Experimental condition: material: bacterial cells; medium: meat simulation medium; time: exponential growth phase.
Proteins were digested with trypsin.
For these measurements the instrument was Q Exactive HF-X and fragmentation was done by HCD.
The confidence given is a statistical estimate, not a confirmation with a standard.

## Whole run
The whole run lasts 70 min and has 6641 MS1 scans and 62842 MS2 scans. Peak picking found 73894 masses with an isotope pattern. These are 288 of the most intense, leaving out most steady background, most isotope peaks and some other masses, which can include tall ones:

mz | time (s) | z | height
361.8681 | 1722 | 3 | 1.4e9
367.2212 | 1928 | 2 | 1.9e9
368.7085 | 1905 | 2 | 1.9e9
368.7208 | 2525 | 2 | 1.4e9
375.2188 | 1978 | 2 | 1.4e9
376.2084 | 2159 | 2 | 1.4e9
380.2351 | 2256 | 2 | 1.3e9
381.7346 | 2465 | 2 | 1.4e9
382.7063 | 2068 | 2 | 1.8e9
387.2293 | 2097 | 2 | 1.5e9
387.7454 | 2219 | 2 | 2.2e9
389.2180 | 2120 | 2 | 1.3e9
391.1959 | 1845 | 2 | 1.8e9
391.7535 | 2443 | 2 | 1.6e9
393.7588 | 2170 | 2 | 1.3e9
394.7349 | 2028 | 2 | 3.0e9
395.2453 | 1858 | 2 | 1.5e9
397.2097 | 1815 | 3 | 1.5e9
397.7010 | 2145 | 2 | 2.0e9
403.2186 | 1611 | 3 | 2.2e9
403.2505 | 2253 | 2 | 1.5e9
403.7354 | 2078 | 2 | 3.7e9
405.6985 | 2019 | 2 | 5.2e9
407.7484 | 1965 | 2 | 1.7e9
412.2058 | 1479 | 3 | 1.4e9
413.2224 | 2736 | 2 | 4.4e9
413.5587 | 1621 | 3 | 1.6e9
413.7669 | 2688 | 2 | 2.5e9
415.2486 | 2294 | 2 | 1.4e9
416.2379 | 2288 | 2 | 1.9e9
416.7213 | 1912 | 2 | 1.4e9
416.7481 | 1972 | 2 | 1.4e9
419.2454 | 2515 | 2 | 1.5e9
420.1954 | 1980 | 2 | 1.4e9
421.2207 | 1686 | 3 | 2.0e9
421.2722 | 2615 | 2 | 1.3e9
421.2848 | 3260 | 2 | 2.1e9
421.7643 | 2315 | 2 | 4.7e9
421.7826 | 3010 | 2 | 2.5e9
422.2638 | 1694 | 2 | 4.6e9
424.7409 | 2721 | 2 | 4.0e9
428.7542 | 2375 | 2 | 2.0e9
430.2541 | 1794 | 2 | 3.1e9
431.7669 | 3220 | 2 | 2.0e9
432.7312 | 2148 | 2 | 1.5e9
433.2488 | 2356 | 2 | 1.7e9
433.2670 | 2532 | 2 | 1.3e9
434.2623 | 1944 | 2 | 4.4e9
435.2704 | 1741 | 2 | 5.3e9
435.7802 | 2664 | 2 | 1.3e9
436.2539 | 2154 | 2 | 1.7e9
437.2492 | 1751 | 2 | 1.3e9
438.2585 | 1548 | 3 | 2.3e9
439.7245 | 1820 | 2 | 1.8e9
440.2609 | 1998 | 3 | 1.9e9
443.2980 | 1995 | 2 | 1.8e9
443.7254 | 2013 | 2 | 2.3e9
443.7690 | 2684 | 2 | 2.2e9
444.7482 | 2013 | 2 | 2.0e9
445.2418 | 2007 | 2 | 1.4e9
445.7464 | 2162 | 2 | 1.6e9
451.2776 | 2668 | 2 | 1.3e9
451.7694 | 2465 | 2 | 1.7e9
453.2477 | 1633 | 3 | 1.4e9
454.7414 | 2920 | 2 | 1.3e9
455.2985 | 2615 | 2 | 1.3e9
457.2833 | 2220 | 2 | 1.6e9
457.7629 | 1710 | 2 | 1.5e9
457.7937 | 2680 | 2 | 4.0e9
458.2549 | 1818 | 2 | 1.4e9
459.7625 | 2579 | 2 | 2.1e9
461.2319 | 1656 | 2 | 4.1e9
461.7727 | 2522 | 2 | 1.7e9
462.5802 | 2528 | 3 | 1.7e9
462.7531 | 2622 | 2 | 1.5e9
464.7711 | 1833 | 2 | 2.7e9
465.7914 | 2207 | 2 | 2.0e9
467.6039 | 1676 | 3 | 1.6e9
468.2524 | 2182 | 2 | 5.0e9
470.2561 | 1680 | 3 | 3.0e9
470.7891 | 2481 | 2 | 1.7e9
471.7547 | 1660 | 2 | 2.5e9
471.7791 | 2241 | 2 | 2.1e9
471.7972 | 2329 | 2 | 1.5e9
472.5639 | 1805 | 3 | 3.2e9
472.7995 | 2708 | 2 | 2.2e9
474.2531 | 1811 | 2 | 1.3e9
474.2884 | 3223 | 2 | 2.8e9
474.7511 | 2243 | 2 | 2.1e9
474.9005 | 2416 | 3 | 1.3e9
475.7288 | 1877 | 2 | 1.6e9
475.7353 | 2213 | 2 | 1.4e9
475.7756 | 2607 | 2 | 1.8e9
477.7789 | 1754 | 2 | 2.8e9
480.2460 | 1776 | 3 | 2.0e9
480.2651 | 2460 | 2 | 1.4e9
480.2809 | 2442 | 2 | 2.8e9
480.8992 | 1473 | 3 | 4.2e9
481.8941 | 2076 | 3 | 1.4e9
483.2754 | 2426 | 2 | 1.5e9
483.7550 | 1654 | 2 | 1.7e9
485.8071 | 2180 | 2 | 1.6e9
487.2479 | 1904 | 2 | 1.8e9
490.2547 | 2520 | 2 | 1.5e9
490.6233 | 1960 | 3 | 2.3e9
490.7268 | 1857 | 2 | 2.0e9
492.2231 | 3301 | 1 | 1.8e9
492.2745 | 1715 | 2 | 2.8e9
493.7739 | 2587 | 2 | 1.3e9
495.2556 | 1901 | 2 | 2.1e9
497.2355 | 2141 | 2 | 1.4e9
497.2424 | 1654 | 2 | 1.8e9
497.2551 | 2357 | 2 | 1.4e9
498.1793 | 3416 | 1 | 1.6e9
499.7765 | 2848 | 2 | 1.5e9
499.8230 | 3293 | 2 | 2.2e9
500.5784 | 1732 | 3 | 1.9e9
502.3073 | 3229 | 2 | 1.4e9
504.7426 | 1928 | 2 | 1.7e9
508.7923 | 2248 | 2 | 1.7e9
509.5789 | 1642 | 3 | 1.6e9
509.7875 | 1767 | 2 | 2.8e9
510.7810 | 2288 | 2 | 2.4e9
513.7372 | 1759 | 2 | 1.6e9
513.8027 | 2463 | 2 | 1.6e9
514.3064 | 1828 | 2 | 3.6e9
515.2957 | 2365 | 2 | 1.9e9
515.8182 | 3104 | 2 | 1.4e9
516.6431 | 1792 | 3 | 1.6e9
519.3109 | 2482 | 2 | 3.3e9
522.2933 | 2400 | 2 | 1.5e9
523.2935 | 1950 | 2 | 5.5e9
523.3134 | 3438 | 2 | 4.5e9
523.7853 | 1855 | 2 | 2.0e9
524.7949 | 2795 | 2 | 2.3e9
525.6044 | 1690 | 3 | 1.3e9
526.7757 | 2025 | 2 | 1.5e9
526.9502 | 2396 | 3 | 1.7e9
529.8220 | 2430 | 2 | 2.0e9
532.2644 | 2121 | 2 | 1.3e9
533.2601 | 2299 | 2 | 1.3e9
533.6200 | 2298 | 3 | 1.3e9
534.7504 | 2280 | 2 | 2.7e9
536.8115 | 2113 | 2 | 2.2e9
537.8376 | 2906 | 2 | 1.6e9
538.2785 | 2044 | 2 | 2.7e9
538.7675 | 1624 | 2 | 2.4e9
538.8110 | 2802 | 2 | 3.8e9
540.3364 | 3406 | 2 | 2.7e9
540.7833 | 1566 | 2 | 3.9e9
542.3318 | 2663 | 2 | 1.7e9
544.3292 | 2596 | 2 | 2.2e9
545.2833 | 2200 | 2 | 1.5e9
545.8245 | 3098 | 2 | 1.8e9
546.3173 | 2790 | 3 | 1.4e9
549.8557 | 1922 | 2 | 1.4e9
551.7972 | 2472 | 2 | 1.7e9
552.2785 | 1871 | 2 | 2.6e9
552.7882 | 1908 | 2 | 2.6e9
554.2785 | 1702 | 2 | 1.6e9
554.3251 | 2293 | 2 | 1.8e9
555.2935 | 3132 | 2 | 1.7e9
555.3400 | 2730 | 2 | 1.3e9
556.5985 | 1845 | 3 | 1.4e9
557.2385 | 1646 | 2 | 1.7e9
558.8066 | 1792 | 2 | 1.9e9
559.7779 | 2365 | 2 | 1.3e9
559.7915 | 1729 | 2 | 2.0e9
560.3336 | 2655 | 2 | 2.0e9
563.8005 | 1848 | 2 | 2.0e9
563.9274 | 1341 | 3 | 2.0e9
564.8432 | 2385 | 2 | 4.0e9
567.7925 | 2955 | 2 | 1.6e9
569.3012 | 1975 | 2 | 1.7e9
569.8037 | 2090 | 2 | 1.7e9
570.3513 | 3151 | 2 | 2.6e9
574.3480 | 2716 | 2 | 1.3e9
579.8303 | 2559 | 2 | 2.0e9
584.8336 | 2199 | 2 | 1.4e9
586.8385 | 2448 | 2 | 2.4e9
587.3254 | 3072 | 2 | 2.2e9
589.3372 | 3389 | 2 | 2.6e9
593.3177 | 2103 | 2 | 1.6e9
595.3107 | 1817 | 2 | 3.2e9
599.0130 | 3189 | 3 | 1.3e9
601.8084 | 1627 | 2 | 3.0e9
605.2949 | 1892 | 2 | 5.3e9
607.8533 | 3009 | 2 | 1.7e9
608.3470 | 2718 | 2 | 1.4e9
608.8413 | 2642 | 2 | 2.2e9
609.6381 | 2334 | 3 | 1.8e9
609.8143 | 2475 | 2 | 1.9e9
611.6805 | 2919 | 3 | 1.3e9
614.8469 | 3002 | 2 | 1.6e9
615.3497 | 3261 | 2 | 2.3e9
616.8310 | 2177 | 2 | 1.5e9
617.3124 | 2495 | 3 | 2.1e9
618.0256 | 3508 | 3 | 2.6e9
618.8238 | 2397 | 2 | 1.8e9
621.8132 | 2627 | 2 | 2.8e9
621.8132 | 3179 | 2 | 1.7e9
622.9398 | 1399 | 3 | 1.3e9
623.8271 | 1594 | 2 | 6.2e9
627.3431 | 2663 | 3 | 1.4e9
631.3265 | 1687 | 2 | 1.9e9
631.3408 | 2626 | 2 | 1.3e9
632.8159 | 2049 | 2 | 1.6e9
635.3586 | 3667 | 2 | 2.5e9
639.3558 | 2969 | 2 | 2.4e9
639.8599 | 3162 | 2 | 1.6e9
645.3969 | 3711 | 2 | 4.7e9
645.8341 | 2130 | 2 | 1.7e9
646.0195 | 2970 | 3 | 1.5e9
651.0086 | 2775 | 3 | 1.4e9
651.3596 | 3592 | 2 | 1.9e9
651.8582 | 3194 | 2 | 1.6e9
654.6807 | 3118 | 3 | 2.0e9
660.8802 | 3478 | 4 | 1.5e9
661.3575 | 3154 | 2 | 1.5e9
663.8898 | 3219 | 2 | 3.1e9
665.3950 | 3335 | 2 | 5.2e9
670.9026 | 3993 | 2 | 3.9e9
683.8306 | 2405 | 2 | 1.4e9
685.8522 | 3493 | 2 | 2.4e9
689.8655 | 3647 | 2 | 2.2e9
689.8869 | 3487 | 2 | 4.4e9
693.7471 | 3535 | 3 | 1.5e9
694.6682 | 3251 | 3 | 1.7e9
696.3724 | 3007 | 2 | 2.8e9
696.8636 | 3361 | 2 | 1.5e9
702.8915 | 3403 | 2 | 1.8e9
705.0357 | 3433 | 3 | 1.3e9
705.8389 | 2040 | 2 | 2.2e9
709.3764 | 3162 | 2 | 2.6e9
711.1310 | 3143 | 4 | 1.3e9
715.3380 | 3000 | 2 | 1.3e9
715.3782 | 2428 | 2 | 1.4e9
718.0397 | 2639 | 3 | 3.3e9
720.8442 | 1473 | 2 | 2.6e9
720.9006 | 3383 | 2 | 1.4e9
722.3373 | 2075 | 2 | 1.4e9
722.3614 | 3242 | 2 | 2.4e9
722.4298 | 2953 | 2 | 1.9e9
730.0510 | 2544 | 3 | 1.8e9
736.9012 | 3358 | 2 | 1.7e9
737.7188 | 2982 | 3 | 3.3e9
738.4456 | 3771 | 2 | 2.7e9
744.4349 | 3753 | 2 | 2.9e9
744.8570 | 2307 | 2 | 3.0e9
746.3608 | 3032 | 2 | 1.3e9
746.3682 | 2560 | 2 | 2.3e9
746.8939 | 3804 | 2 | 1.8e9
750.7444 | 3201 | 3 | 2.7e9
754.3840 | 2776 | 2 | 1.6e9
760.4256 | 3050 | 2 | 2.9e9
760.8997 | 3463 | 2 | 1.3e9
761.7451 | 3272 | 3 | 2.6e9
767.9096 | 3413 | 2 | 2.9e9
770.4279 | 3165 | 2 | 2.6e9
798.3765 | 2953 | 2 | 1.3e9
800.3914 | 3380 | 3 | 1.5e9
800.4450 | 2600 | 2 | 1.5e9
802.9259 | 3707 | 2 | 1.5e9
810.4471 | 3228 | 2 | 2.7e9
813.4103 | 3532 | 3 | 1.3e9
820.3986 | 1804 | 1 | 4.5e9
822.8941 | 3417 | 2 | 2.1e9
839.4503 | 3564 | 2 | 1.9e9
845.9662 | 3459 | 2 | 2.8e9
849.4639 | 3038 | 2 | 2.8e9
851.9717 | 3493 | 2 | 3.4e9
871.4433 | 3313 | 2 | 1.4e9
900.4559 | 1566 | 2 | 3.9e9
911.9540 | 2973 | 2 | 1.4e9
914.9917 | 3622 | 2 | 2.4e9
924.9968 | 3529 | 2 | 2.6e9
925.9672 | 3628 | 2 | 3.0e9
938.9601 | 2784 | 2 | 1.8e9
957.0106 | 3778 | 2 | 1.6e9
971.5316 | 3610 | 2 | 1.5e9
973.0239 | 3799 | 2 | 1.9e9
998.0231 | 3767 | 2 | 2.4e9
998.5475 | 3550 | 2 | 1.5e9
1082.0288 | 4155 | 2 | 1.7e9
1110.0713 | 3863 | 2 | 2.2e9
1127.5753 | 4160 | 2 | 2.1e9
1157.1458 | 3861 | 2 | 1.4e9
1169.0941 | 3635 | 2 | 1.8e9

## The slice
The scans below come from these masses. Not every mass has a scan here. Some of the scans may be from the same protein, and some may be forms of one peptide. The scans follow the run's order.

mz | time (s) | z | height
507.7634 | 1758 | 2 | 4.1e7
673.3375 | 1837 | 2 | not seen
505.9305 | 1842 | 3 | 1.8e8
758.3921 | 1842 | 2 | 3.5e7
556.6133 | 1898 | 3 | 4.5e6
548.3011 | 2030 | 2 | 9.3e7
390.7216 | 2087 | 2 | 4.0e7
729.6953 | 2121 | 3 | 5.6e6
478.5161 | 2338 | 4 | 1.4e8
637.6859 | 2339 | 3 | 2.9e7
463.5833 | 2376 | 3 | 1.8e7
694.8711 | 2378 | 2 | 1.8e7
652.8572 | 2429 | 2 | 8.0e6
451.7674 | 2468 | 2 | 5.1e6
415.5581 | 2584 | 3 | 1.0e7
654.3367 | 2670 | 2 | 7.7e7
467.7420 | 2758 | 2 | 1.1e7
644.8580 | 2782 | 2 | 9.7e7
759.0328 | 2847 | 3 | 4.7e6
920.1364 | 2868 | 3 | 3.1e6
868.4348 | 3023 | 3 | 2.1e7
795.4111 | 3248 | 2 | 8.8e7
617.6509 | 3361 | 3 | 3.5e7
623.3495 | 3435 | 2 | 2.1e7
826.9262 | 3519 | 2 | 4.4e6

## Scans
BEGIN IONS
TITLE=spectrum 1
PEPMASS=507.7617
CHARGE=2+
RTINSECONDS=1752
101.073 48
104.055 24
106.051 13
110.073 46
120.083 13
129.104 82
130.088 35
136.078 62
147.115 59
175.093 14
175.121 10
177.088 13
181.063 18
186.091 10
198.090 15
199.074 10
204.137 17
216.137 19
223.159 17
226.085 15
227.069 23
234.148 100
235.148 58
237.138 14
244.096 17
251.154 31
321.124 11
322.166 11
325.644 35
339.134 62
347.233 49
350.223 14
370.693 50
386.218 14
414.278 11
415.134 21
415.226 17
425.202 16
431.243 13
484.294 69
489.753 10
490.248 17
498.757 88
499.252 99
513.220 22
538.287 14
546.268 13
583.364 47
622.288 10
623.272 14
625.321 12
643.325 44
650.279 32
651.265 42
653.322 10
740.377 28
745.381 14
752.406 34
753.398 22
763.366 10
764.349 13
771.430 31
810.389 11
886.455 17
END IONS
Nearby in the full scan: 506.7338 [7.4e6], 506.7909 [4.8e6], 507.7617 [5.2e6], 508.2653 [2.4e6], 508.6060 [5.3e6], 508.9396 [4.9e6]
Sequence: QDGMVHISK
Assignment confidence: firm
From: Tex family protein (RAK27_02240, A0AAW9K2F2)
Annotated peaks: 101.07: a1 | 104.06: immonium M | 110.07: immonium H | 129.10: y1-H2O | 130.09: y1-NH3 | 147.12: y1 | 216.14: y2-H2O | 223.16: int. HI-CO | 226.09: b2-H2O | 227.07: b2-NH3 | 234.15: y2 | 237.14: int. VH | 244.10: b2 | 251.15: int. HI | 325.64: b6-H2O++ | 347.23: y3 | 350.22: int. VHI | 386.22: y7++ | 415.13: b4-NH3 | 425.20: int. GMVH | 484.29: y4 | 498.76: parent-H2O++ | 499.25: parent-NH3++ | 513.22: b5-H2O | 583.36: y5 | 650.28: b6-H2O | 651.27: b6-NH3 | 763.37: b7-H2O | 764.35: b7-NH3 | 771.43: y7 | 886.46: y8

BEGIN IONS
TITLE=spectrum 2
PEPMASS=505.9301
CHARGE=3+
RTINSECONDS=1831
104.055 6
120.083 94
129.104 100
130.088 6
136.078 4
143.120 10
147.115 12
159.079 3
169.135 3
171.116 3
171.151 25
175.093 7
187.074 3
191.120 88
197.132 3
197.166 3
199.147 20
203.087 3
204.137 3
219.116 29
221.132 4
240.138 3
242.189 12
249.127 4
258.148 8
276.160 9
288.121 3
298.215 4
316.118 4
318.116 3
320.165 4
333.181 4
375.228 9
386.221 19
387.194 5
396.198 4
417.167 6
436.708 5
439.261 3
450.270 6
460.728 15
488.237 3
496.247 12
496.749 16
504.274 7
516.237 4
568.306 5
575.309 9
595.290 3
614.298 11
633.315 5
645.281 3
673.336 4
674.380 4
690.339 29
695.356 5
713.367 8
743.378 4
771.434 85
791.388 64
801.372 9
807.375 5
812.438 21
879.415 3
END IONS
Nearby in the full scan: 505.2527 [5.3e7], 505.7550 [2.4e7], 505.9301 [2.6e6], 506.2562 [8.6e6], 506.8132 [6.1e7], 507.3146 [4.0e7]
Sequence: AVGVGQYQHDVSQK
Assignment confidence: good
From: Tex family protein (RAK27_02240, A0AAW9K2F2)
Annotated peaks: 129.10: y1-H2O | 130.09: y1-NH3 | 136.08: immonium Y | 143.12: a2 | 147.12: y1 | 171.12: b2 | 258.15: y2-NH3 | 595.29: y10++ | 673.34: y12++ | 695.36: y6-H2O | 713.37: y6
Likely interfering peptide: AFTGEEVEK (2+, m/z 505.25): 219.12: b2 | 276.16: y2 | 320.17: b3 | 375.23: y3 | 504.27: y4 | 633.32: y5 | 690.34: y6 | 791.39: y7

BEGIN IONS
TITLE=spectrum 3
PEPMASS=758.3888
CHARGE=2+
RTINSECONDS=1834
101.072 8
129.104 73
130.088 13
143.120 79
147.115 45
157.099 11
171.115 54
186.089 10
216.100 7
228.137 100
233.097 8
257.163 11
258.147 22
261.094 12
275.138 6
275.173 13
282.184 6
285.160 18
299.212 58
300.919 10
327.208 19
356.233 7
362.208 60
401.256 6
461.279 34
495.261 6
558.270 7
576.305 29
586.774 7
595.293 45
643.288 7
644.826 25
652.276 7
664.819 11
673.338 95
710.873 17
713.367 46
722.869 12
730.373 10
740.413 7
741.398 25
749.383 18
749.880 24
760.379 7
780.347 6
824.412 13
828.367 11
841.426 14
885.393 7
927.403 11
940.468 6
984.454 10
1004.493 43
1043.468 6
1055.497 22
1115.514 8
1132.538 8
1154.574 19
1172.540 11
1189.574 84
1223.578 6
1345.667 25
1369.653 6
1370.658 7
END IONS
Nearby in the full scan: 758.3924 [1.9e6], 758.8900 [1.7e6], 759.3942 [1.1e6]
The same neutral mass as scan 2, at another charge and at about the same time. Recurring here: scan 2's b2, y1, y6, y10++ and y12++.
Sequence: AVGVGQYQHDVSQK
Assignment confidence: firm
From: Tex family protein (RAK27_02240, A0AAW9K2F2)
Annotated peaks: 101.07: immonium Q | 129.10: y1-H2O | 130.09: y1-NH3 | 143.12: a2 | 147.12: y1 | 157.10: int. VG | 171.12: b2 | 186.09: int. GQ | 216.10: int. SQ | 228.14: b3 | 257.16: y2-H2O | 258.15: y2-NH3 | 275.17: y2 | 285.16: int. VGQ | 299.21: a4 | 327.21: b4 | 362.21: y3 | 461.28: y4 | 495.26: b6-NH3 | 558.27: y9-NH3++ | 576.31: y5 | 586.77: y10-NH3++ | 595.29: y10++ | 644.83: y11++ | 664.82: y12-NH3++ | 673.34: y12++ | 713.37: y6 | 722.87: y13++ | 749.38: parent-H2O++ | 749.88: parent-NH3++ | 841.43: y7 | 940.47: b9 | 1004.49: y8 | 1055.50: b10 | 1154.57: b11 | 1172.54: y10-NH3 | 1189.57: y10 | 1345.67: y12

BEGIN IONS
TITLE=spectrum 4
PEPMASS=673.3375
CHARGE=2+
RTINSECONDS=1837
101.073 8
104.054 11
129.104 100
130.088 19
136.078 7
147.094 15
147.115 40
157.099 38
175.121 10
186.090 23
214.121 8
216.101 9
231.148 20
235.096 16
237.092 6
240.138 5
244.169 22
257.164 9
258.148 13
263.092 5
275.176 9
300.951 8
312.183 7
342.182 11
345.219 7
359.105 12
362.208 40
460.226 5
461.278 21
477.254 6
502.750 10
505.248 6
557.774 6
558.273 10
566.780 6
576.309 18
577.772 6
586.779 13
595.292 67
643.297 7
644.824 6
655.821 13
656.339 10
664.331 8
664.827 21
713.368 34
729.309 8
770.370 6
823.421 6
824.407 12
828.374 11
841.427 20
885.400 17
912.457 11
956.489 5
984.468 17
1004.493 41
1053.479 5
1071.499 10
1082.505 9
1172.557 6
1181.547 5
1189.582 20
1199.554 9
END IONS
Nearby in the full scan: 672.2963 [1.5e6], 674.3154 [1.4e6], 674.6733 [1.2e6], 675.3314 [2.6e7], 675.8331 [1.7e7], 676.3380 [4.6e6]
Relative to scan 3, the neutral mass is about 170.10 Da lighter. The peaks in common include that scan's y4, y5, y6, y7, y8, y10, y10++ and y11++. Moved by the same mass: that scan's b4 to 157.10 (b2 here), b9 to 770.37 (b7 here), b10 to 885.40 (b8 here), b11 to 984.47 (b9 here).
Sequence: GVGQYQHDVSQK
Assignment confidence: firm
From: Tex family protein (RAK27_02240, A0AAW9K2F2)
Annotated peaks: 101.07: immonium Q | 129.10: a2 | 130.09: y1-NH3 | 136.08: immonium Y | 147.12: y1 | 157.10: b2 | 186.09: int. GQ | 214.12: b3 | 216.10: int. SQ | 257.16: y2-H2O | 258.15: y2-NH3 | 275.18: y2 | 342.18: b4 | 362.21: y3 | 461.28: y4 | 477.25: a5 | 502.75: y8++ | 505.25: b5 | 557.77: y9-H2O++ | 558.27: y9-NH3++ | 566.78: y9++ | 576.31: y5 | 586.78: y10-NH3++ | 595.29: y10++ | 644.82: y11++ | 664.33: parent-H2O++ | 664.83: parent-NH3++ | 713.37: y6 | 770.37: b7 | 823.42: y7-H2O | 824.41: y7-NH3 | 841.43: y7 | 885.40: b8 | 984.47: b9 | 1004.49: y8 | 1071.50: b10 | 1172.56: y10-NH3 | 1181.55: b11-H2O | 1189.58: y10 | 1199.55: b11

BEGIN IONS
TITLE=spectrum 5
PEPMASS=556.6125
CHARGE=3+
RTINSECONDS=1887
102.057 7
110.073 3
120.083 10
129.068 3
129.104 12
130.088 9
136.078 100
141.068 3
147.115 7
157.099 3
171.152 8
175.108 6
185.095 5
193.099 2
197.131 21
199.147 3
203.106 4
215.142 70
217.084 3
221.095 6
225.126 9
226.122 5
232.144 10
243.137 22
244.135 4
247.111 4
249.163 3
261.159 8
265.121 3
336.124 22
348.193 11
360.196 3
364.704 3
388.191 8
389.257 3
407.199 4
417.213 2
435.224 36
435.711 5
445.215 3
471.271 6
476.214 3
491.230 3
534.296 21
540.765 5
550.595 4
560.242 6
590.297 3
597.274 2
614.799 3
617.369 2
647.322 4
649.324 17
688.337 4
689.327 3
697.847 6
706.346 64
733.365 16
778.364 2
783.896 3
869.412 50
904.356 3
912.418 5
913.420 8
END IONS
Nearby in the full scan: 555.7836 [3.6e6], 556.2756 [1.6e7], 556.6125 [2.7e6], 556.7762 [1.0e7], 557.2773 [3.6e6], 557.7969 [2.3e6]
Sequence: TTATNVVAYRDEN[Deamidated]GR
Assignment confidence: good
From: Tex family protein (RAK27_02240, A0AAW9K2F2)
Annotated peaks: 102.06: immonium E | 136.08: immonium Y | 175.11: a2 | 185.10: b2-H2O | 203.11: b2 | 232.14: y2 | 388.19: int. TATN | 476.21: y4 | 491.23: y8++ | 540.77: y9++ | 590.30: y10++ | 647.32: y11++ | 689.33: y12-NH3++ | 697.85: y12++ | 733.37: y13++ | 783.90: y14++

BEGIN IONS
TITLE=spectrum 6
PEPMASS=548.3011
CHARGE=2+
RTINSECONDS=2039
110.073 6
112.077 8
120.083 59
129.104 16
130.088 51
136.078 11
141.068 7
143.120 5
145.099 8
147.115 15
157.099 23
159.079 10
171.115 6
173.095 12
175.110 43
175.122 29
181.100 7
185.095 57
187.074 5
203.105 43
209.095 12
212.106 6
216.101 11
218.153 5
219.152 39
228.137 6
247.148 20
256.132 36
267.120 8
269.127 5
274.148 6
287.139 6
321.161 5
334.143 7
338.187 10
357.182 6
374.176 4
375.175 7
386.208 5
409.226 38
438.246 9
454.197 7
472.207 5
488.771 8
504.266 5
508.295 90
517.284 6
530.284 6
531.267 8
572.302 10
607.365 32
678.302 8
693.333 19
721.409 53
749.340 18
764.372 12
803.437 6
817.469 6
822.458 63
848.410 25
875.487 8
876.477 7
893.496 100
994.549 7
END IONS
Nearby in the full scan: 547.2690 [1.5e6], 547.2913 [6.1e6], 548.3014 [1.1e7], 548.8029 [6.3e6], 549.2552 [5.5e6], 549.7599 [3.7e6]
Sequence: TTATNVVAYR
Assignment confidence: firm
From: Tex family protein (RAK27_02240, A0AAW9K2F2)
Annotated peaks: 136.08: immonium Y | 143.12: int. VA-CO | 145.10: int. TA-CO | 171.12: int. VA | 173.10: int. TA | 175.11: a2 | 175.12: y1 | 185.10: b2-H2O | 203.11: b2 | 216.10: int. TN | 256.13: b3-H2O | 269.13: int. ATN-H2O | 287.14: int. ATN | 321.16: y2-NH3 | 338.19: y2 | 357.18: b4-H2O | 386.21: int. ATNV | 409.23: y3 | 438.25: y8-H2O++ | 472.21: b5-NH3 | 488.77: y9-H2O++ | 508.30: y4 | 607.37: y5 | 721.41: y6 | 822.46: y7 | 875.49: y8-H2O | 876.48: y8-NH3 | 893.50: y8 | 994.55: y9

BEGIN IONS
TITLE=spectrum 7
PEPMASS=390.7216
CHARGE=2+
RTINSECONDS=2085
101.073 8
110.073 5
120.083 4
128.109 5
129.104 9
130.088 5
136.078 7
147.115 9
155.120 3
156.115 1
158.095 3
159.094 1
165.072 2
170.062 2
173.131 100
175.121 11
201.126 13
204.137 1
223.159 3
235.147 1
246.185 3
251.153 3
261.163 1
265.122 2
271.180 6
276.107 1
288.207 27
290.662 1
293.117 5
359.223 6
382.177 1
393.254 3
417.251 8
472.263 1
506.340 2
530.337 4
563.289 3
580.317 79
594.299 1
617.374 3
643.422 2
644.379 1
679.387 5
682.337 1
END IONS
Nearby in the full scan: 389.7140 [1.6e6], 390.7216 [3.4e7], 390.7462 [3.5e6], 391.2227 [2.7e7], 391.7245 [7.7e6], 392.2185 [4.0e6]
Sequence: no peptide assigned

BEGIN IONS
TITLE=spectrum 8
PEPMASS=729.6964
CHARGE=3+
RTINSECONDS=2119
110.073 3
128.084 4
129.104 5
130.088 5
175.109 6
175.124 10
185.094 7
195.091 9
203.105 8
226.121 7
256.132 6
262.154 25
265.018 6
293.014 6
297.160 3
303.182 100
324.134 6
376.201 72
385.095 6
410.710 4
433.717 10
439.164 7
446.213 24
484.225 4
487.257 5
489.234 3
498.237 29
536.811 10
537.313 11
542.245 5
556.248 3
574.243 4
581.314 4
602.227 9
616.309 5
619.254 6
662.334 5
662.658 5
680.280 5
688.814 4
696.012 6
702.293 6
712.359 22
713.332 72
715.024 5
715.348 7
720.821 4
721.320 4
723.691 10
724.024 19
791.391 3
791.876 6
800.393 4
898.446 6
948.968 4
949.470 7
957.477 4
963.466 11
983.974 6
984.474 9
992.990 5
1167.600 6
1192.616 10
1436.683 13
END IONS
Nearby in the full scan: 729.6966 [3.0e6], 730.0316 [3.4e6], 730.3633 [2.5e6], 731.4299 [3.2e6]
Against scan 5, this peptide measures about 519.25 Da heavier. Shared peaks include scan 5's b2. Moved by the same mass, divided by the ion's charge: scan 5's y9++ to 800.39 (y13++ here), y12++ to 957.48 (y16++ here), y13++ to 992.99 (y17++ here).
Sequence: TTATNVVAYRDEN[Deamidated]GRFESR
Assignment confidence: good
From: Tex family protein (RAK27_02240, A0AAW9K2F2)
Annotated peaks: 175.11: a2 | 175.12: y1 | 185.09: b2-H2O | 203.11: b2 | 256.13: b3-H2O | 262.15: y2 | 376.20: y6++ | 433.72: y7++ | 489.23: b5 | 498.24: y8++ | 662.33: y17+++ | 696.01: y18+++ | 723.69: parent-H2O+++ | 724.02: parent-NH3+++ | 791.39: y13-H2O++ | 791.88: y13-NH3++ | 800.39: y13++ | 948.97: y16-NH3++ | 949.47: y16-NH3++ isotope | 957.48: y16++ | 963.47: b17++ | 983.97: y17-H2O++ | 984.47: y17-NH3++ | 992.99: y17++ | 1192.62: b11 | 1436.68: b13

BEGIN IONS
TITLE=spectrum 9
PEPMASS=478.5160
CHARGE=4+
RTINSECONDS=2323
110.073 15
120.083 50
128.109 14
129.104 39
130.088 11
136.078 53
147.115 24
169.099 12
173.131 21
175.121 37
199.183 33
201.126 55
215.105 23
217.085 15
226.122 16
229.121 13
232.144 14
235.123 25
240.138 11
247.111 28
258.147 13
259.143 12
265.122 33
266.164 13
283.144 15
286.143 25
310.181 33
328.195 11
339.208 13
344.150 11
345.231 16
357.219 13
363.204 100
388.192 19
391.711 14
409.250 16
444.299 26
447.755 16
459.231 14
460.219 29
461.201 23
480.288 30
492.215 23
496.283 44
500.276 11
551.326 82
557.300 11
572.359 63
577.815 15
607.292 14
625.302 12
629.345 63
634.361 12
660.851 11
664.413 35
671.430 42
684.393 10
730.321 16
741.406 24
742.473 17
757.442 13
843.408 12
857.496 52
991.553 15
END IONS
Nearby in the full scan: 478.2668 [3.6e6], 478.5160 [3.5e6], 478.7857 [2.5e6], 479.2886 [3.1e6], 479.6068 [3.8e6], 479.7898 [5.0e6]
Sequence: VTDIDVIYPHKPAGASAR as its M+1 isotope
Assignment confidence: firm
From: Tex family protein (RAK27_02240, A0AAW9K2F2)
Annotated peaks: 110.07: immonium H | 136.08: immonium Y | 173.13: a2 | 175.12: y1 | 201.13: b2 | 226.12: int. PAG | 344.15: int. DID | 447.76: y9++ | 496.28: y10++ | 577.82: y11++ | 629.35: y7 | 634.36: y12++ | 741.41: y14++ | 757.44: y8 | 991.55: y10

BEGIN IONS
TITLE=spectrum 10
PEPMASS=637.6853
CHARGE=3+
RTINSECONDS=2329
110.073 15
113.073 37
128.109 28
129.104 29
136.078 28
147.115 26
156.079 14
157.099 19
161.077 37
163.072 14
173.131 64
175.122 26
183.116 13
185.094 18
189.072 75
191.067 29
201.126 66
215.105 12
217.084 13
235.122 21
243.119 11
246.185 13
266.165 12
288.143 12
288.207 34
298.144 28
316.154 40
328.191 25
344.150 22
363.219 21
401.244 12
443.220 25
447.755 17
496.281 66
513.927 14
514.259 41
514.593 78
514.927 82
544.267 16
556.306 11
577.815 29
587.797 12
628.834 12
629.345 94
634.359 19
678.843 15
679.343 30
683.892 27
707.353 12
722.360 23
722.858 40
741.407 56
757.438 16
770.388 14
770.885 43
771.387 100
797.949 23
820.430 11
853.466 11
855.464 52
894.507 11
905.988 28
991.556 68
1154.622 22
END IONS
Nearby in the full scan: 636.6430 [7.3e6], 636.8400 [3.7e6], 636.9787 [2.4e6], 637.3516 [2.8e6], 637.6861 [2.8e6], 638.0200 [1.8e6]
Sequence: VTDIDVIYPHKPAGASAR as its M+1 isotope
Assignment confidence: firm
From: Tex family protein (RAK27_02240, A0AAW9K2F2)
Annotated peaks: 110.07: immonium H | 136.08: immonium Y | 173.13: a2 | 175.12: y1 | 183.12: b2-H2O | 201.13: b2 | 215.11: int. DV | 217.08: int. TD | 235.12: int. PH | 266.17: int. HK | 298.14: b3-H2O | 316.15: b3 | 328.19: int. IDV | 344.15: int. DID | 363.22: int. PHK | 443.22: int. DIDV | 447.76: y9++ | 496.28: y10++ | 544.27: b5 | 577.82: y11++ | 629.35: y7 | 634.36: y12++ | 683.89: y13++ | 741.41: y14++ | 757.44: y8 | 797.95: y15++ | 855.46: y16++ | 894.51: y9 | 905.99: y17++ | 991.56: y10 | 1154.62: y11

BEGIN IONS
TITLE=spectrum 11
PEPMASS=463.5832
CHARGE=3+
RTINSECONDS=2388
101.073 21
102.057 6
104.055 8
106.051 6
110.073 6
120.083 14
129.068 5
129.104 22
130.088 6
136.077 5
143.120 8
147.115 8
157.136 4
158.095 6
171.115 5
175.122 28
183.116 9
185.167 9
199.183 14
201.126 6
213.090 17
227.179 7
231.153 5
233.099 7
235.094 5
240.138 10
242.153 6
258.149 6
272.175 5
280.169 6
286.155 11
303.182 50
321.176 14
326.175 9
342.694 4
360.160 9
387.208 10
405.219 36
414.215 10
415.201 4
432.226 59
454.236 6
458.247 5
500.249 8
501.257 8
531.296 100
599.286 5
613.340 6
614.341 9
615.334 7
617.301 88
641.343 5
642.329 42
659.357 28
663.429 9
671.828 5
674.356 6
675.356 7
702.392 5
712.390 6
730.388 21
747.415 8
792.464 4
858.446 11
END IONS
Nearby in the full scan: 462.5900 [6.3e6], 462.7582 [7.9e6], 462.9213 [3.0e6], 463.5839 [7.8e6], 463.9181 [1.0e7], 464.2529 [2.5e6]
Sequence: KEFPDLQVEQR
Assignment confidence: firm
From: Tex family protein (RAK27_02240, A0AAW9K2F2)
Annotated peaks: 101.07: immonium Q | 102.06: immonium E | 120.08: immonium F | 158.10: y1-NH3 | 175.12: y1 | 213.09: int. PD | 240.14: b2-H2O | 242.15: int. LQ | 258.15: b2 | 286.16: y2-NH3 | 303.18: y2 | 321.18: y5-H2O++ | 326.18: int. PDL | 360.16: int. FPD | 387.21: b3-H2O | 405.22: b3 | 414.22: y3-H2O | 415.20: y3-NH3 | 432.23: y3 | 454.24: int. PDLQ | 531.30: y4 | 599.29: b5-H2O | 617.30: b5 | 641.34: y5-H2O | 642.33: y5-NH3 | 659.36: y5 | 702.39: a6 | 730.39: b6 | 858.45: b7

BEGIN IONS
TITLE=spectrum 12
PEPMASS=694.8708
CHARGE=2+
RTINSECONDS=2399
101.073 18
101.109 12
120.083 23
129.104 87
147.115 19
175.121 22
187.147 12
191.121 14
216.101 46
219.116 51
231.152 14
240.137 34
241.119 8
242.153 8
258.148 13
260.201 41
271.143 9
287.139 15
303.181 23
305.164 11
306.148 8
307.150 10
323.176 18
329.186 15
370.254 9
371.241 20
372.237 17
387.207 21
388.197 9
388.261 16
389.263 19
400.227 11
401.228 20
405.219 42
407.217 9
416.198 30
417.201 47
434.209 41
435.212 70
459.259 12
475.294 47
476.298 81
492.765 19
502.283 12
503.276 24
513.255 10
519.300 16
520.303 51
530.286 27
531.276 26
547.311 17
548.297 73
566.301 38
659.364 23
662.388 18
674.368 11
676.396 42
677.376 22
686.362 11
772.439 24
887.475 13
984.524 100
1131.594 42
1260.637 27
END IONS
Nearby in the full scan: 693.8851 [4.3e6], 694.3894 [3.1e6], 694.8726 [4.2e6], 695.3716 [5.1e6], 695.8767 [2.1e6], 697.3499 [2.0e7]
Same neutral mass as scan 11, in a different charge state and at about the same time. The peaks in common include that scan's b2, b3, y1 and y2.
Sequence: KEFPDLQVEQR
Assignment confidence: firm
From: Tex family protein (RAK27_02240, A0AAW9K2F2)
Annotated peaks: 101.07: immonium Q | 101.11: a1 | 120.08: immonium F | 175.12: y1 | 240.14: b2-H2O | 241.12: b2-NH3 | 258.15: b2 | 303.18: y2 | 387.21: b3-H2O | 405.22: b3 | 492.77: y8++ | 566.30: y9++ | 686.36: parent-NH3++ | 772.44: y6 | 887.48: y7 | 984.52: y8 | 1131.59: y9 | 1260.64: y10

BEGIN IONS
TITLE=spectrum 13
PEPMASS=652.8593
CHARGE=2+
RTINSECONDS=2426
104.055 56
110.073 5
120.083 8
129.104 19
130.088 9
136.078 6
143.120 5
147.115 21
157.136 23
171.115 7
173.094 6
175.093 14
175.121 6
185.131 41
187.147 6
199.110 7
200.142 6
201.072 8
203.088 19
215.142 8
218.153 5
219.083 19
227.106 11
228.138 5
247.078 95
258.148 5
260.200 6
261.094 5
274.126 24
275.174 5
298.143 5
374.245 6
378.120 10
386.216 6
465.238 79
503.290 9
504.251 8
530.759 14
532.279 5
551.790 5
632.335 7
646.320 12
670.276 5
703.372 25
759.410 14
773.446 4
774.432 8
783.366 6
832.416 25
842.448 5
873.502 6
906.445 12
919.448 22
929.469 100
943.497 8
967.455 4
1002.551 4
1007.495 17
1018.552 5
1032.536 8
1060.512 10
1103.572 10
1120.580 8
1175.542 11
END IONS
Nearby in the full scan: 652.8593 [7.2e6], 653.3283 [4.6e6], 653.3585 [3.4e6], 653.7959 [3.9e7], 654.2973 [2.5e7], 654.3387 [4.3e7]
Sequence: IALTM[Oxidation]LNQEQK
Assignment confidence: firm
From: Tex family protein (RAK27_02240, A0AAW9K2F2)
Annotated peaks: 104.06: immonium M | 129.10: y1-H2O | 130.09: y1-NH3 | 147.12: y1 | 157.14: a2 | 185.13: b2 | 258.15: y2-NH3 | 275.17: y2 | 504.25: y8++ | 532.28: y4 | 551.79: y9-H2O++ | 646.32: y5 | 759.41: y6 | 842.45: y7-CH4SO | 906.45: y7 | 943.50: y8-CH4SO | 1007.50: y8 | 1120.58: y9
Likely interfering peptide: MDMPEAEENLK (2+, m/z 653.80): 247.08: b2 | 260.20: y2 | 374.25: y3 | 378.12: b3 | 503.29: y4 | 632.34: y5 | 703.37: y6 | 832.42: y7 | 929.47: y8 | 1060.51: y9 | 1175.54: y10

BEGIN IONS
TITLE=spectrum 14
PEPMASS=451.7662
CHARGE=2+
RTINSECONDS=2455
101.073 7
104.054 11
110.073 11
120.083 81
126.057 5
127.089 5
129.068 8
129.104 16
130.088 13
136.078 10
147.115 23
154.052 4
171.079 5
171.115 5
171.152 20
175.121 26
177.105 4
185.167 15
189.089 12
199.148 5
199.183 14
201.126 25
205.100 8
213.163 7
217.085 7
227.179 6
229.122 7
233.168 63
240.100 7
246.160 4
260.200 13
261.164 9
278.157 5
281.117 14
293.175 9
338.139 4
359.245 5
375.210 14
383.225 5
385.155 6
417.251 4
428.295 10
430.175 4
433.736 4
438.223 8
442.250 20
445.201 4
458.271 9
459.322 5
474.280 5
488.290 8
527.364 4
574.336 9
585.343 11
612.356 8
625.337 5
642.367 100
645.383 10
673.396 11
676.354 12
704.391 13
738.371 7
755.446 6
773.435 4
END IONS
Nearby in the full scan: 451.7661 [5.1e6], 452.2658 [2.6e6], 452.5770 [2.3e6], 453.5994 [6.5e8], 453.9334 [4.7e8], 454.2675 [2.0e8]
Sequence: FIGPAIER
Assignment confidence: firm
From: Tex family protein (RAK27_02240, A0AAW9K2F2)
Annotated peaks: 120.08: immonium F | 171.12: int. IG | 175.12: y1 | 233.17: a2 | 261.16: b2 | 293.18: y5++ | 417.25: y3 | 488.29: y4 | 585.34: y5 | 625.34: y6-NH3 | 642.37: y6 | 755.45: y7

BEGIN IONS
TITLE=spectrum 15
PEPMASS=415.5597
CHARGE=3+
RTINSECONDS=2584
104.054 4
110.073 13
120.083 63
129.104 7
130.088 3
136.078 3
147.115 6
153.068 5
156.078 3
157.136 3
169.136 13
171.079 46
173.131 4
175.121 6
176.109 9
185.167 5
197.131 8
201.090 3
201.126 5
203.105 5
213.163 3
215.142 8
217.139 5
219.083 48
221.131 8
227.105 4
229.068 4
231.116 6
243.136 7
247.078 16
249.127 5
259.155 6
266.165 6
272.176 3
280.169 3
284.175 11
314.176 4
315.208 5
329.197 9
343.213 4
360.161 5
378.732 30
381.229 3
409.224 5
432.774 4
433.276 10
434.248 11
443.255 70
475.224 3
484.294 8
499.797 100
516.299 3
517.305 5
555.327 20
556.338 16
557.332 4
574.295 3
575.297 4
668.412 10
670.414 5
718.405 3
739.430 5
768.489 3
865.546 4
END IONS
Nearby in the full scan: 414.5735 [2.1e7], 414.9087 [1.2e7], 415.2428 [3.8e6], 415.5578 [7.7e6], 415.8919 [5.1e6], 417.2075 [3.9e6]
Sequence: DMIEALSRPGR
Assignment confidence: firm
From: Tex family protein (RAK27_02240, A0AAW9K2F2)
Annotated peaks: 104.05: immonium M | 173.13: int. LS-CO | 175.12: y1 | 201.09: int. EA | 201.13: int. LS | 215.14: int. IE-CO | 219.08: a2 | 229.07: b2-H2O | 243.14: int. IE | 247.08: b2 | 314.18: int. IEA | 329.20: y3 | 343.21: y6++ | 360.16: b3 | 378.73: y7++ | 434.25: y8-H2O++ | 443.26: y8++ | 499.80: y9++ | 739.43: y7-NH3

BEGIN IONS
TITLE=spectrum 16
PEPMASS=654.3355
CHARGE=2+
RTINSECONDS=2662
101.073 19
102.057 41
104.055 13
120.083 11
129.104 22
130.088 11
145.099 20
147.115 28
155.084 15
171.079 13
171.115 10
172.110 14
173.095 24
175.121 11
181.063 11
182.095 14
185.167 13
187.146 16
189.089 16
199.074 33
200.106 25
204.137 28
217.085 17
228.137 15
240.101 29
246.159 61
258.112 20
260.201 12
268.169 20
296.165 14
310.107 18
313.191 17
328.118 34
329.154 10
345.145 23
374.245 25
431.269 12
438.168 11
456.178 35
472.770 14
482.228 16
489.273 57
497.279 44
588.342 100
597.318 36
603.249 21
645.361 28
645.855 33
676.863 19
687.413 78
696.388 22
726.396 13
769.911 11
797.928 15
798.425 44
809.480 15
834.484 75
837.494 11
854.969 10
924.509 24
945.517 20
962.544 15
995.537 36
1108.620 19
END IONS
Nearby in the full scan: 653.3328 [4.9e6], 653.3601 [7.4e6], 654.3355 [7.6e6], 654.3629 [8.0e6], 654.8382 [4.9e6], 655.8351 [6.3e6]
Sequence: ESEQFVVDNLK
Assignment confidence: firm
From: Tex family protein (RAK27_02240, A0AAW9K2F2)
Annotated peaks: 101.07: immonium Q | 102.06: a1 | 120.08: immonium F | 129.10: y1-H2O | 130.09: y1-NH3 | 147.12: y1 | 189.09: a2 | 199.07: b2-H2O | 217.09: b2 | 228.14: int. NL | 240.10: int. EQ-H2O | 258.11: int. EQ | 260.20: y2 | 328.12: b3-H2O | 345.15: int. SEQ | 374.25: y3 | 456.18: b4-H2O | 472.77: y8-H2O++ | 489.27: y4 | 588.34: y5 | 603.25: b5-H2O | 687.41: y6 | 834.48: y7 | 945.52: y8-NH3 | 962.54: y8
Likely interfering peptide: QAIADLVHVDAR (2+, m/z 654.37): 175.12: y1 | 200.11: b2 | 246.16: y2 | 313.19: b3 | 597.32: y5 | 696.39: y6 | 995.54: y9 | 1108.62: y10

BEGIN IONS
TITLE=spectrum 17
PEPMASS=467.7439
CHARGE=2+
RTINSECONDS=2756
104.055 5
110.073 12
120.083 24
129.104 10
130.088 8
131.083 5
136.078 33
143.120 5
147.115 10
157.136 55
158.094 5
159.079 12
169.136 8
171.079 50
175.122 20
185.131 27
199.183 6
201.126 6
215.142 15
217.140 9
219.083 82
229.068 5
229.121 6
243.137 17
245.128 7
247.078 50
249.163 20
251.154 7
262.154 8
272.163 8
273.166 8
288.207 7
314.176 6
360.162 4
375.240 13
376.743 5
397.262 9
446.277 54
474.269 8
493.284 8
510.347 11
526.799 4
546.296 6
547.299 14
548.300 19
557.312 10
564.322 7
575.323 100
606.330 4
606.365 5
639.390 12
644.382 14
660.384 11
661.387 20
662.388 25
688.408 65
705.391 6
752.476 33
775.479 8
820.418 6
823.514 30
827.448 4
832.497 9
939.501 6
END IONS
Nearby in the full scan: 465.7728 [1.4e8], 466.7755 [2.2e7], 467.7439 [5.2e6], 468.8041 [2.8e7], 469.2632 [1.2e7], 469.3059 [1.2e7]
Compared with scan 15, this peptide measures about 310.18 Da lighter. Recurring here: that scan's b2, b3 and y1.
Sequence: DMIEALSR
Assignment confidence: firm
From: Tex family protein (RAK27_02240, A0AAW9K2F2)
Annotated peaks: 104.06: immonium M | 158.09: y1-NH3 | 175.12: y1 | 219.08: a2 | 229.07: b2-H2O | 245.13: y2-NH3 | 247.08: b2 | 262.15: y2 | 272.16: int. ALS | 314.18: int. IEA | 360.16: b3 | 375.24: y3 | 446.28: y4 | 557.31: y5-H2O | 575.32: y5 | 688.41: y6

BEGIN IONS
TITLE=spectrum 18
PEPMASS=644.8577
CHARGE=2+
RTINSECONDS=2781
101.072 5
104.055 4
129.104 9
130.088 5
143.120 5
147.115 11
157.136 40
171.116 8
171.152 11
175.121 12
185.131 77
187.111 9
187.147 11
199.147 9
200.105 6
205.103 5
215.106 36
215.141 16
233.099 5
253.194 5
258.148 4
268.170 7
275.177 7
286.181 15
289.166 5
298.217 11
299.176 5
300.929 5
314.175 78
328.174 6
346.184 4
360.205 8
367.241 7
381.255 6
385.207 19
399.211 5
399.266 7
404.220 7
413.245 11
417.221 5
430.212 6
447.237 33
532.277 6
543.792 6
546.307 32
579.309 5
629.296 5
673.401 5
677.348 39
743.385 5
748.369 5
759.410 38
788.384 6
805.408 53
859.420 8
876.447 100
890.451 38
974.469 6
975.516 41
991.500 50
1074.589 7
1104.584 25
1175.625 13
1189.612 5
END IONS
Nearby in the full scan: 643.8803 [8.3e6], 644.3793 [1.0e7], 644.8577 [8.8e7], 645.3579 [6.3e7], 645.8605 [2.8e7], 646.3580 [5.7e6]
Compared with scan 13, the neutral mass is about 16.00 Da lighter. Recurring here: scan 13's b2, y1, y2, y4 and y6. Moved by the same mass: scan 13's y7 to 890.45, y8 to 991.50, y9 to 1104.58.
Sequence: IALTMLNQEQK
Assignment confidence: firm
From: Tex family protein (RAK27_02240, A0AAW9K2F2)
Annotated peaks: 101.07: immonium Q | 104.06: immonium M | 129.10: y1-H2O | 130.09: y1-NH3 | 147.12: y1 | 157.14: a2 | 185.13: b2 | 258.15: y2-NH3 | 268.17: int. ALT-H2O | 275.18: y2 | 286.18: int. ALT | 298.22: b3 | 328.17: int. LTM-H2O | 346.18: int. LTM | 381.26: b4-H2O | 399.27: b4 | 404.22: y3 | 417.22: int. ALTM | 532.28: y4 | 543.79: y9-H2O++ | 579.31: y10-H2O++ | 629.30: y5-NH3 | 759.41: y6 | 890.45: y7 | 974.47: y8-NH3 | 991.50: y8 | 1104.58: y9 | 1175.63: y10
Likely interfering peptide: VDVVAQMVSANR (2+, m/z 644.85): 175.12: y1 | 215.11: b2 | 289.17: y2 | 314.18: b3 | 360.21: y3 | 413.25: b4 | 447.24: y4 | 546.31: y5 | 677.35: y6 | 743.39: b7 | 805.41: y7 | 876.45: y8 | 975.52: y9 | 1074.59: y10 | 1189.61: y11

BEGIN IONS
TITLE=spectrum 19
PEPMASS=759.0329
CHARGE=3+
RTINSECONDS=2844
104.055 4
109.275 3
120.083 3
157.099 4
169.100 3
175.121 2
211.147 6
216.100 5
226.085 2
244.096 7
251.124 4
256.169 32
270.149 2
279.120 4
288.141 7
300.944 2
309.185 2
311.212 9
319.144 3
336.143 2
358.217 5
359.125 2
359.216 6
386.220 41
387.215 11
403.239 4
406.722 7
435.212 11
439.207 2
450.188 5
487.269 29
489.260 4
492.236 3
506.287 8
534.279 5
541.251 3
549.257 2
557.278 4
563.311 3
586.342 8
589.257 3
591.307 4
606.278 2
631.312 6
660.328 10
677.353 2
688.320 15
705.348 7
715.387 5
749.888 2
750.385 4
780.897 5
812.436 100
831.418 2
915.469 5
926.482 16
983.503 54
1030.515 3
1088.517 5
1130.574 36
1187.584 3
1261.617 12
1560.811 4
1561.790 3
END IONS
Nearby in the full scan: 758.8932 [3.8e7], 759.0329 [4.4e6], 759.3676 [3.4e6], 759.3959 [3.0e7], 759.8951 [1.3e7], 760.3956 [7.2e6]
Sequence: NEDSPATPYIVGAYEDSYKR
Assignment confidence: good
From: Tex family protein (RAK27_02240, A0AAW9K2F2)
Annotated peaks: 175.12: y1 | 216.10: a2 | 226.09: b2-H2O | 244.10: b2 | 359.13: b3 | 780.90: y13++ | 831.42: y14++ | 915.47: y16++ | 1088.52: y9 | 1187.58: y10
Likely interfering peptide: VGVMFGNPEVTPGGR (2+, m/z 758.89): 157.10: b2 | 256.17: b3 | 386.22: y4 | 487.27: y5 | 534.28: b5 | 586.34: y6 | 591.31: b6 | 705.35: b7 | 715.39: y7 | 812.44: y8 | 926.48: y9 | 983.50: y10 | 1030.52: b10 | 1130.57: y11 | 1261.62: y12

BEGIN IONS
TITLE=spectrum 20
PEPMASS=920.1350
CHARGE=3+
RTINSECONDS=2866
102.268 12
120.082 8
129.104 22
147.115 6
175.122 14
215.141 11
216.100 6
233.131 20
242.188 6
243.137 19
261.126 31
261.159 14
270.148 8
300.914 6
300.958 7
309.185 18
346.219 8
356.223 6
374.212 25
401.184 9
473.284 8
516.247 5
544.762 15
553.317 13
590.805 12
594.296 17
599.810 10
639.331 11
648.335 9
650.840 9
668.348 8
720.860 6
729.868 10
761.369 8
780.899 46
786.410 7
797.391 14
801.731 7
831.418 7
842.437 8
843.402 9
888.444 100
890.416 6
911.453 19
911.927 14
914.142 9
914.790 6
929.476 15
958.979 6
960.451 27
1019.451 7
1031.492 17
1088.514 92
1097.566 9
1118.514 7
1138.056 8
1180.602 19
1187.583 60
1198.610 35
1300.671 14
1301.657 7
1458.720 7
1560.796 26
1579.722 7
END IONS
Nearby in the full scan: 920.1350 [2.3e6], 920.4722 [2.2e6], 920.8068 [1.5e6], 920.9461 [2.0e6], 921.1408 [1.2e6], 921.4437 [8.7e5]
Relative to scan 19, this peptide measures about 483.31 Da heavier. Shared peaks include that scan's y1, y9, y10, y13++ and y14++. Moved by the same mass: that scan's b3 to 842.44 (b7 here).
Sequence: ELIKNEDSPATPYIVGAYEDSYKR
Assignment confidence: firm
From: Tex family protein (RAK27_02240, A0AAW9K2F2)
Annotated peaks: 175.12: y1 | 215.14: a2 | 233.13: int. PY-CO | 242.19: int. IK | 243.14: b2 | 261.13: int. PY | 270.15: int. PAT | 356.22: b3 | 374.21: int. PYI | 473.28: int. PYIV | 516.25: y8++ | 544.76: y9++ | 553.32: y4 | 590.81: b11-H2O++ | 594.30: y10++ | 599.81: b11++ | 639.33: b12-H2O++ | 648.34: b12++ | 650.84: y11++ | 668.35: y5 | 720.86: b13-H2O++ | 729.87: b13++ | 780.90: y13++ | 786.41: b14++ | 797.39: y6 | 801.73: y21+++ | 831.42: y14++ | 842.44: b7 | 911.45: b8-H2O | 914.14: parent-H2O+++ | 929.48: b8 | 958.98: y17++ | 960.45: y7 | 1031.49: y8 | 1088.51: y9 | 1097.57: b10 | 1138.06: b21-H2O++ | 1180.60: b11-H2O | 1187.58: y10 | 1198.61: b11 | 1300.67: y11 | 1458.72: b13 | 1560.80: y13

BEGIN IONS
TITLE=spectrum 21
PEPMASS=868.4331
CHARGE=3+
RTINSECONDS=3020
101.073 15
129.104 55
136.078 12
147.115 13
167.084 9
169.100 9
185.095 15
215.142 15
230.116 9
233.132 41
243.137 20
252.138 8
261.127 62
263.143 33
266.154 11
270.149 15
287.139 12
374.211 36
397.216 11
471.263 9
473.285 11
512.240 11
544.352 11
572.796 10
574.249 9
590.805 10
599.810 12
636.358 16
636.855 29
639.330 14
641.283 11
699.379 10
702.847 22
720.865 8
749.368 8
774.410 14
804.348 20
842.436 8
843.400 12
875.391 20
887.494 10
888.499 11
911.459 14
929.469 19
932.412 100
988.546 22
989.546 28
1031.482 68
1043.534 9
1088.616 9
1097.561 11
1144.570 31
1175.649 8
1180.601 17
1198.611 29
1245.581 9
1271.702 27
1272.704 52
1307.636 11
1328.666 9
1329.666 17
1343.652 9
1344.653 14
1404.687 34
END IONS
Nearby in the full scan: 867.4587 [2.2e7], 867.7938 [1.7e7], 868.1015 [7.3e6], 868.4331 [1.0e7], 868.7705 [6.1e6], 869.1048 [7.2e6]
Sequence: ELIKNEDSPATPYIVGAYEDSYK as its M+1 isotope
Assignment confidence: firm
From: Tex family protein (RAK27_02240, A0AAW9K2F2)
Annotated peaks: 129.10: y1-H2O | 136.08: immonium Y | 147.12: y1 | 167.08: int. SP-H2O | 169.10: int. PA | 185.10: int. SP | 215.14: a2 | 233.13: int. PY-CO | 243.14: b2 | 252.14: int. PAT-H2O | 261.13: int. PY | 270.15: int. PAT | 374.21: int. PYI | 397.22: y3 | 473.29: int. PYIV | 512.24: y4 | 590.81: b11-H2O++ | 599.81: b11++ | 639.33: b12-H2O++ | 641.28: y5 | 702.85: y12++ | 720.87: b13-H2O++ | 804.35: y6 | 842.44: b7 | 875.39: y7 | 911.46: b8-H2O | 929.47: b8 | 932.41: y8 | 1031.48: y9 | 1097.56: b10 | 1144.57: y10 | 1180.60: b11-H2O | 1198.61: b11 | 1307.64: y11 | 1404.69: y12

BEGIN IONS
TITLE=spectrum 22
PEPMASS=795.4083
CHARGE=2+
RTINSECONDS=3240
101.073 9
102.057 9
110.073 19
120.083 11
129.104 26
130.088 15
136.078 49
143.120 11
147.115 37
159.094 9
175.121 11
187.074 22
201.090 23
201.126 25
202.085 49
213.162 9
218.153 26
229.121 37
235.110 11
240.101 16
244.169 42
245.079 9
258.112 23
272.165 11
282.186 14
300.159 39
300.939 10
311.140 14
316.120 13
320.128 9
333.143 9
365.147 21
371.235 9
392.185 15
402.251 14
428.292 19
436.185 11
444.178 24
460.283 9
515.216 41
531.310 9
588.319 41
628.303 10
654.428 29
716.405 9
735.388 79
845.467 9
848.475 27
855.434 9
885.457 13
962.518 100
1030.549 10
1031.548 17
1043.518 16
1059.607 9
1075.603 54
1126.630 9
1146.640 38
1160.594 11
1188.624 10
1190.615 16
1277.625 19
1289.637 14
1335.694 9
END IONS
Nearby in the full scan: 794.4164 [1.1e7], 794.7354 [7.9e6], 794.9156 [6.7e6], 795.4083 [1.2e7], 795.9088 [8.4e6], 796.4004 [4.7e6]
Sequence: ADEQAINIFGENLR
Assignment confidence: firm
From: Tex family protein (RAK27_02240, A0AAW9K2F2)
Annotated peaks: 101.07: immonium Q | 102.06: immonium E | 120.08: immonium F | 175.12: y1 | 187.07: b2 | 316.12: b3 | 402.25: y3 | 444.18: b4 | 515.22: b5 | 588.32: y5 | 628.30: b6 | 735.39: y6 | 848.48: y7 | 855.43: b8 | 962.52: y8 | 1075.60: y9 | 1146.64: y10

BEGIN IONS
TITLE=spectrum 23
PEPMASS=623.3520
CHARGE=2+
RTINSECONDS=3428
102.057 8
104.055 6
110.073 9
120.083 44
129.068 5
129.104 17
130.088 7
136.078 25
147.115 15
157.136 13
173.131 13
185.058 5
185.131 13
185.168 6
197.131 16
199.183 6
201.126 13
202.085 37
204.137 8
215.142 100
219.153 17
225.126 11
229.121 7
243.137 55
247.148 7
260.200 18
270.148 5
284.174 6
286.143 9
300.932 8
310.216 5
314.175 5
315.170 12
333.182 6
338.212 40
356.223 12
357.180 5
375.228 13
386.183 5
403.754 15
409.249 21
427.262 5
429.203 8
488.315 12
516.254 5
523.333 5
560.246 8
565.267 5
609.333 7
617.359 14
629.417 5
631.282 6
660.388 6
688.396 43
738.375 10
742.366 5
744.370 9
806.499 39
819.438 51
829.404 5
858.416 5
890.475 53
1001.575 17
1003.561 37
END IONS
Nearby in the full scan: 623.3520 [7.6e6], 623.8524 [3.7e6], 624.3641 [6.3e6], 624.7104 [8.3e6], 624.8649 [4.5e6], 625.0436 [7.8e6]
Sequence: EILAMAELDLK
Assignment confidence: firm
From: Tex family protein (RAK27_02240, A0AAW9K2F2)
Annotated peaks: 102.06: a1 | 104.06: immonium M | 129.10: y1-H2O | 130.09: y1-NH3 | 147.12: y1 | 157.14: int. LA-CO | 185.13: int. LA | 201.13: int. LD-CO | 215.14: a2 | 225.13: b2-H2O | 229.12: int. LD | 243.14: b2 | 260.20: y2 | 314.18: int. AEL | 338.21: b3-H2O | 356.22: b3 | 375.23: y3 | 409.25: b4-H2O | 427.26: b4 | 429.20: int. AELD | 488.32: y4 | 617.36: y5 | 688.40: y6 | 819.44: y7 | 890.48: y8 | 1003.56: y9

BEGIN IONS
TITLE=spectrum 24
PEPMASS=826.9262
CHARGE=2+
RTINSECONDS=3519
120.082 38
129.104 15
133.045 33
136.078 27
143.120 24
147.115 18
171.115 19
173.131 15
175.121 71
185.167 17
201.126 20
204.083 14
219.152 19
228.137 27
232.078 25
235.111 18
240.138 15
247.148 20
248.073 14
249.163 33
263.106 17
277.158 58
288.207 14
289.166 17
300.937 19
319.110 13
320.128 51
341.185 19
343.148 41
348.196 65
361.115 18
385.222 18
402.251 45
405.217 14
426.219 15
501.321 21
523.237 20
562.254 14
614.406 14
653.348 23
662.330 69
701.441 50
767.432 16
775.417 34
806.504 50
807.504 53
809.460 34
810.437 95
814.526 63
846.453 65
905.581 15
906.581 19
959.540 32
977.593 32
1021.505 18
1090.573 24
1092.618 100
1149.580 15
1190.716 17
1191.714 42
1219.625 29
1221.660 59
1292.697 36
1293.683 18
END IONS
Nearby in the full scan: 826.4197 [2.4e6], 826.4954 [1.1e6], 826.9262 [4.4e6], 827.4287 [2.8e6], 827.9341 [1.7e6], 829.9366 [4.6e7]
Sequence: DFGIEMIAIGNGTASR as its M+1 isotope
Assignment confidence: firm
From: Tex family protein (RAK27_02240, A0AAW9K2F2)
Annotated peaks: 120.08: immonium F | 175.12: y1 | 235.11: a2 | 263.11: b2 | 320.13: b3 | 562.25: b5 | 662.33: y7 | 775.42: y8 | 846.45: y9 | 959.54: y10 | 1090.57: y11 | 1219.63: y12

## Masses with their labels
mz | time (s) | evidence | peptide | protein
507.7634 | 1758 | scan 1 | QDGMVHISK | Tex family protein (A0AAW9K2F2)
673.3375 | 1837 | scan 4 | GVGQYQHDVSQK | Tex family protein (A0AAW9K2F2)
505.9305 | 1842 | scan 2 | AVGVGQYQHDVSQK | Tex family protein (A0AAW9K2F2)
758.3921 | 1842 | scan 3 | AVGVGQYQHDVSQK | Tex family protein (A0AAW9K2F2)
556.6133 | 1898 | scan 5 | TTATNVVAYRDEN[Deamidated]GR | Tex family protein (A0AAW9K2F2)
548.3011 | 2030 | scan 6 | TTATNVVAYR | Tex family protein (A0AAW9K2F2)
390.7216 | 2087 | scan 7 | unknown | -
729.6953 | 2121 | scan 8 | TTATNVVAYRDEN[Deamidated]GRFESR | Tex family protein (A0AAW9K2F2)
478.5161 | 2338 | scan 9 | VTDIDVIYPHKPAGASAR as its M+1 isotope | Tex family protein (A0AAW9K2F2)
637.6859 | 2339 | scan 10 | VTDIDVIYPHKPAGASAR as its M+1 isotope | Tex family protein (A0AAW9K2F2)
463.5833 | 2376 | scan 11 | KEFPDLQVEQR | Tex family protein (A0AAW9K2F2)
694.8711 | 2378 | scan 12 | KEFPDLQVEQR | Tex family protein (A0AAW9K2F2)
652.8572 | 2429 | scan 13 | IALTM[Oxidation]LNQEQK | Tex family protein (A0AAW9K2F2)
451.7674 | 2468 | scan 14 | FIGPAIER | Tex family protein (A0AAW9K2F2)
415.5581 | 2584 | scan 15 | DMIEALSRPGR | Tex family protein (A0AAW9K2F2)
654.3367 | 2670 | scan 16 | ESEQFVVDNLK | Tex family protein (A0AAW9K2F2)
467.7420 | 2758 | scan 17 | DMIEALSR | Tex family protein (A0AAW9K2F2)
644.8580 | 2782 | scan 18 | IALTMLNQEQK | Tex family protein (A0AAW9K2F2)
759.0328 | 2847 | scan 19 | NEDSPATPYIVGAYEDSYKR | Tex family protein (A0AAW9K2F2)
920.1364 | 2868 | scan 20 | ELIKNEDSPATPYIVGAYEDSYKR | Tex family protein (A0AAW9K2F2)
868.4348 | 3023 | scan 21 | ELIKNEDSPATPYIVGAYEDSYK as its M+1 isotope | Tex family protein (A0AAW9K2F2)
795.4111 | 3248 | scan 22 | ADEQAINIFGENLR | Tex family protein (A0AAW9K2F2)
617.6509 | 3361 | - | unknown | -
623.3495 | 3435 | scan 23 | EILAMAELDLK | Tex family protein (A0AAW9K2F2)
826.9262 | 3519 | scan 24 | DFGIEMIAIGNGTASR as its M+1 isotope | Tex family protein (A0AAW9K2F2)

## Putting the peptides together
- Scans 1, 2, 3, 4, 5, 6, 8, 9, 10, 11, 12, 13, 14, 15, 16, 17, 18, 19, 20, 21, 22, 23 and 24: 19 peptides of Tex family protein (RAK27_02240, A0AAW9K2F2). These scans cover residues 258-289, 299-312, 347-364, 377-403, 430-440, 463-476, 514-532, 577-587, 619-629, 676-684 and 717-727 of its 727 residues.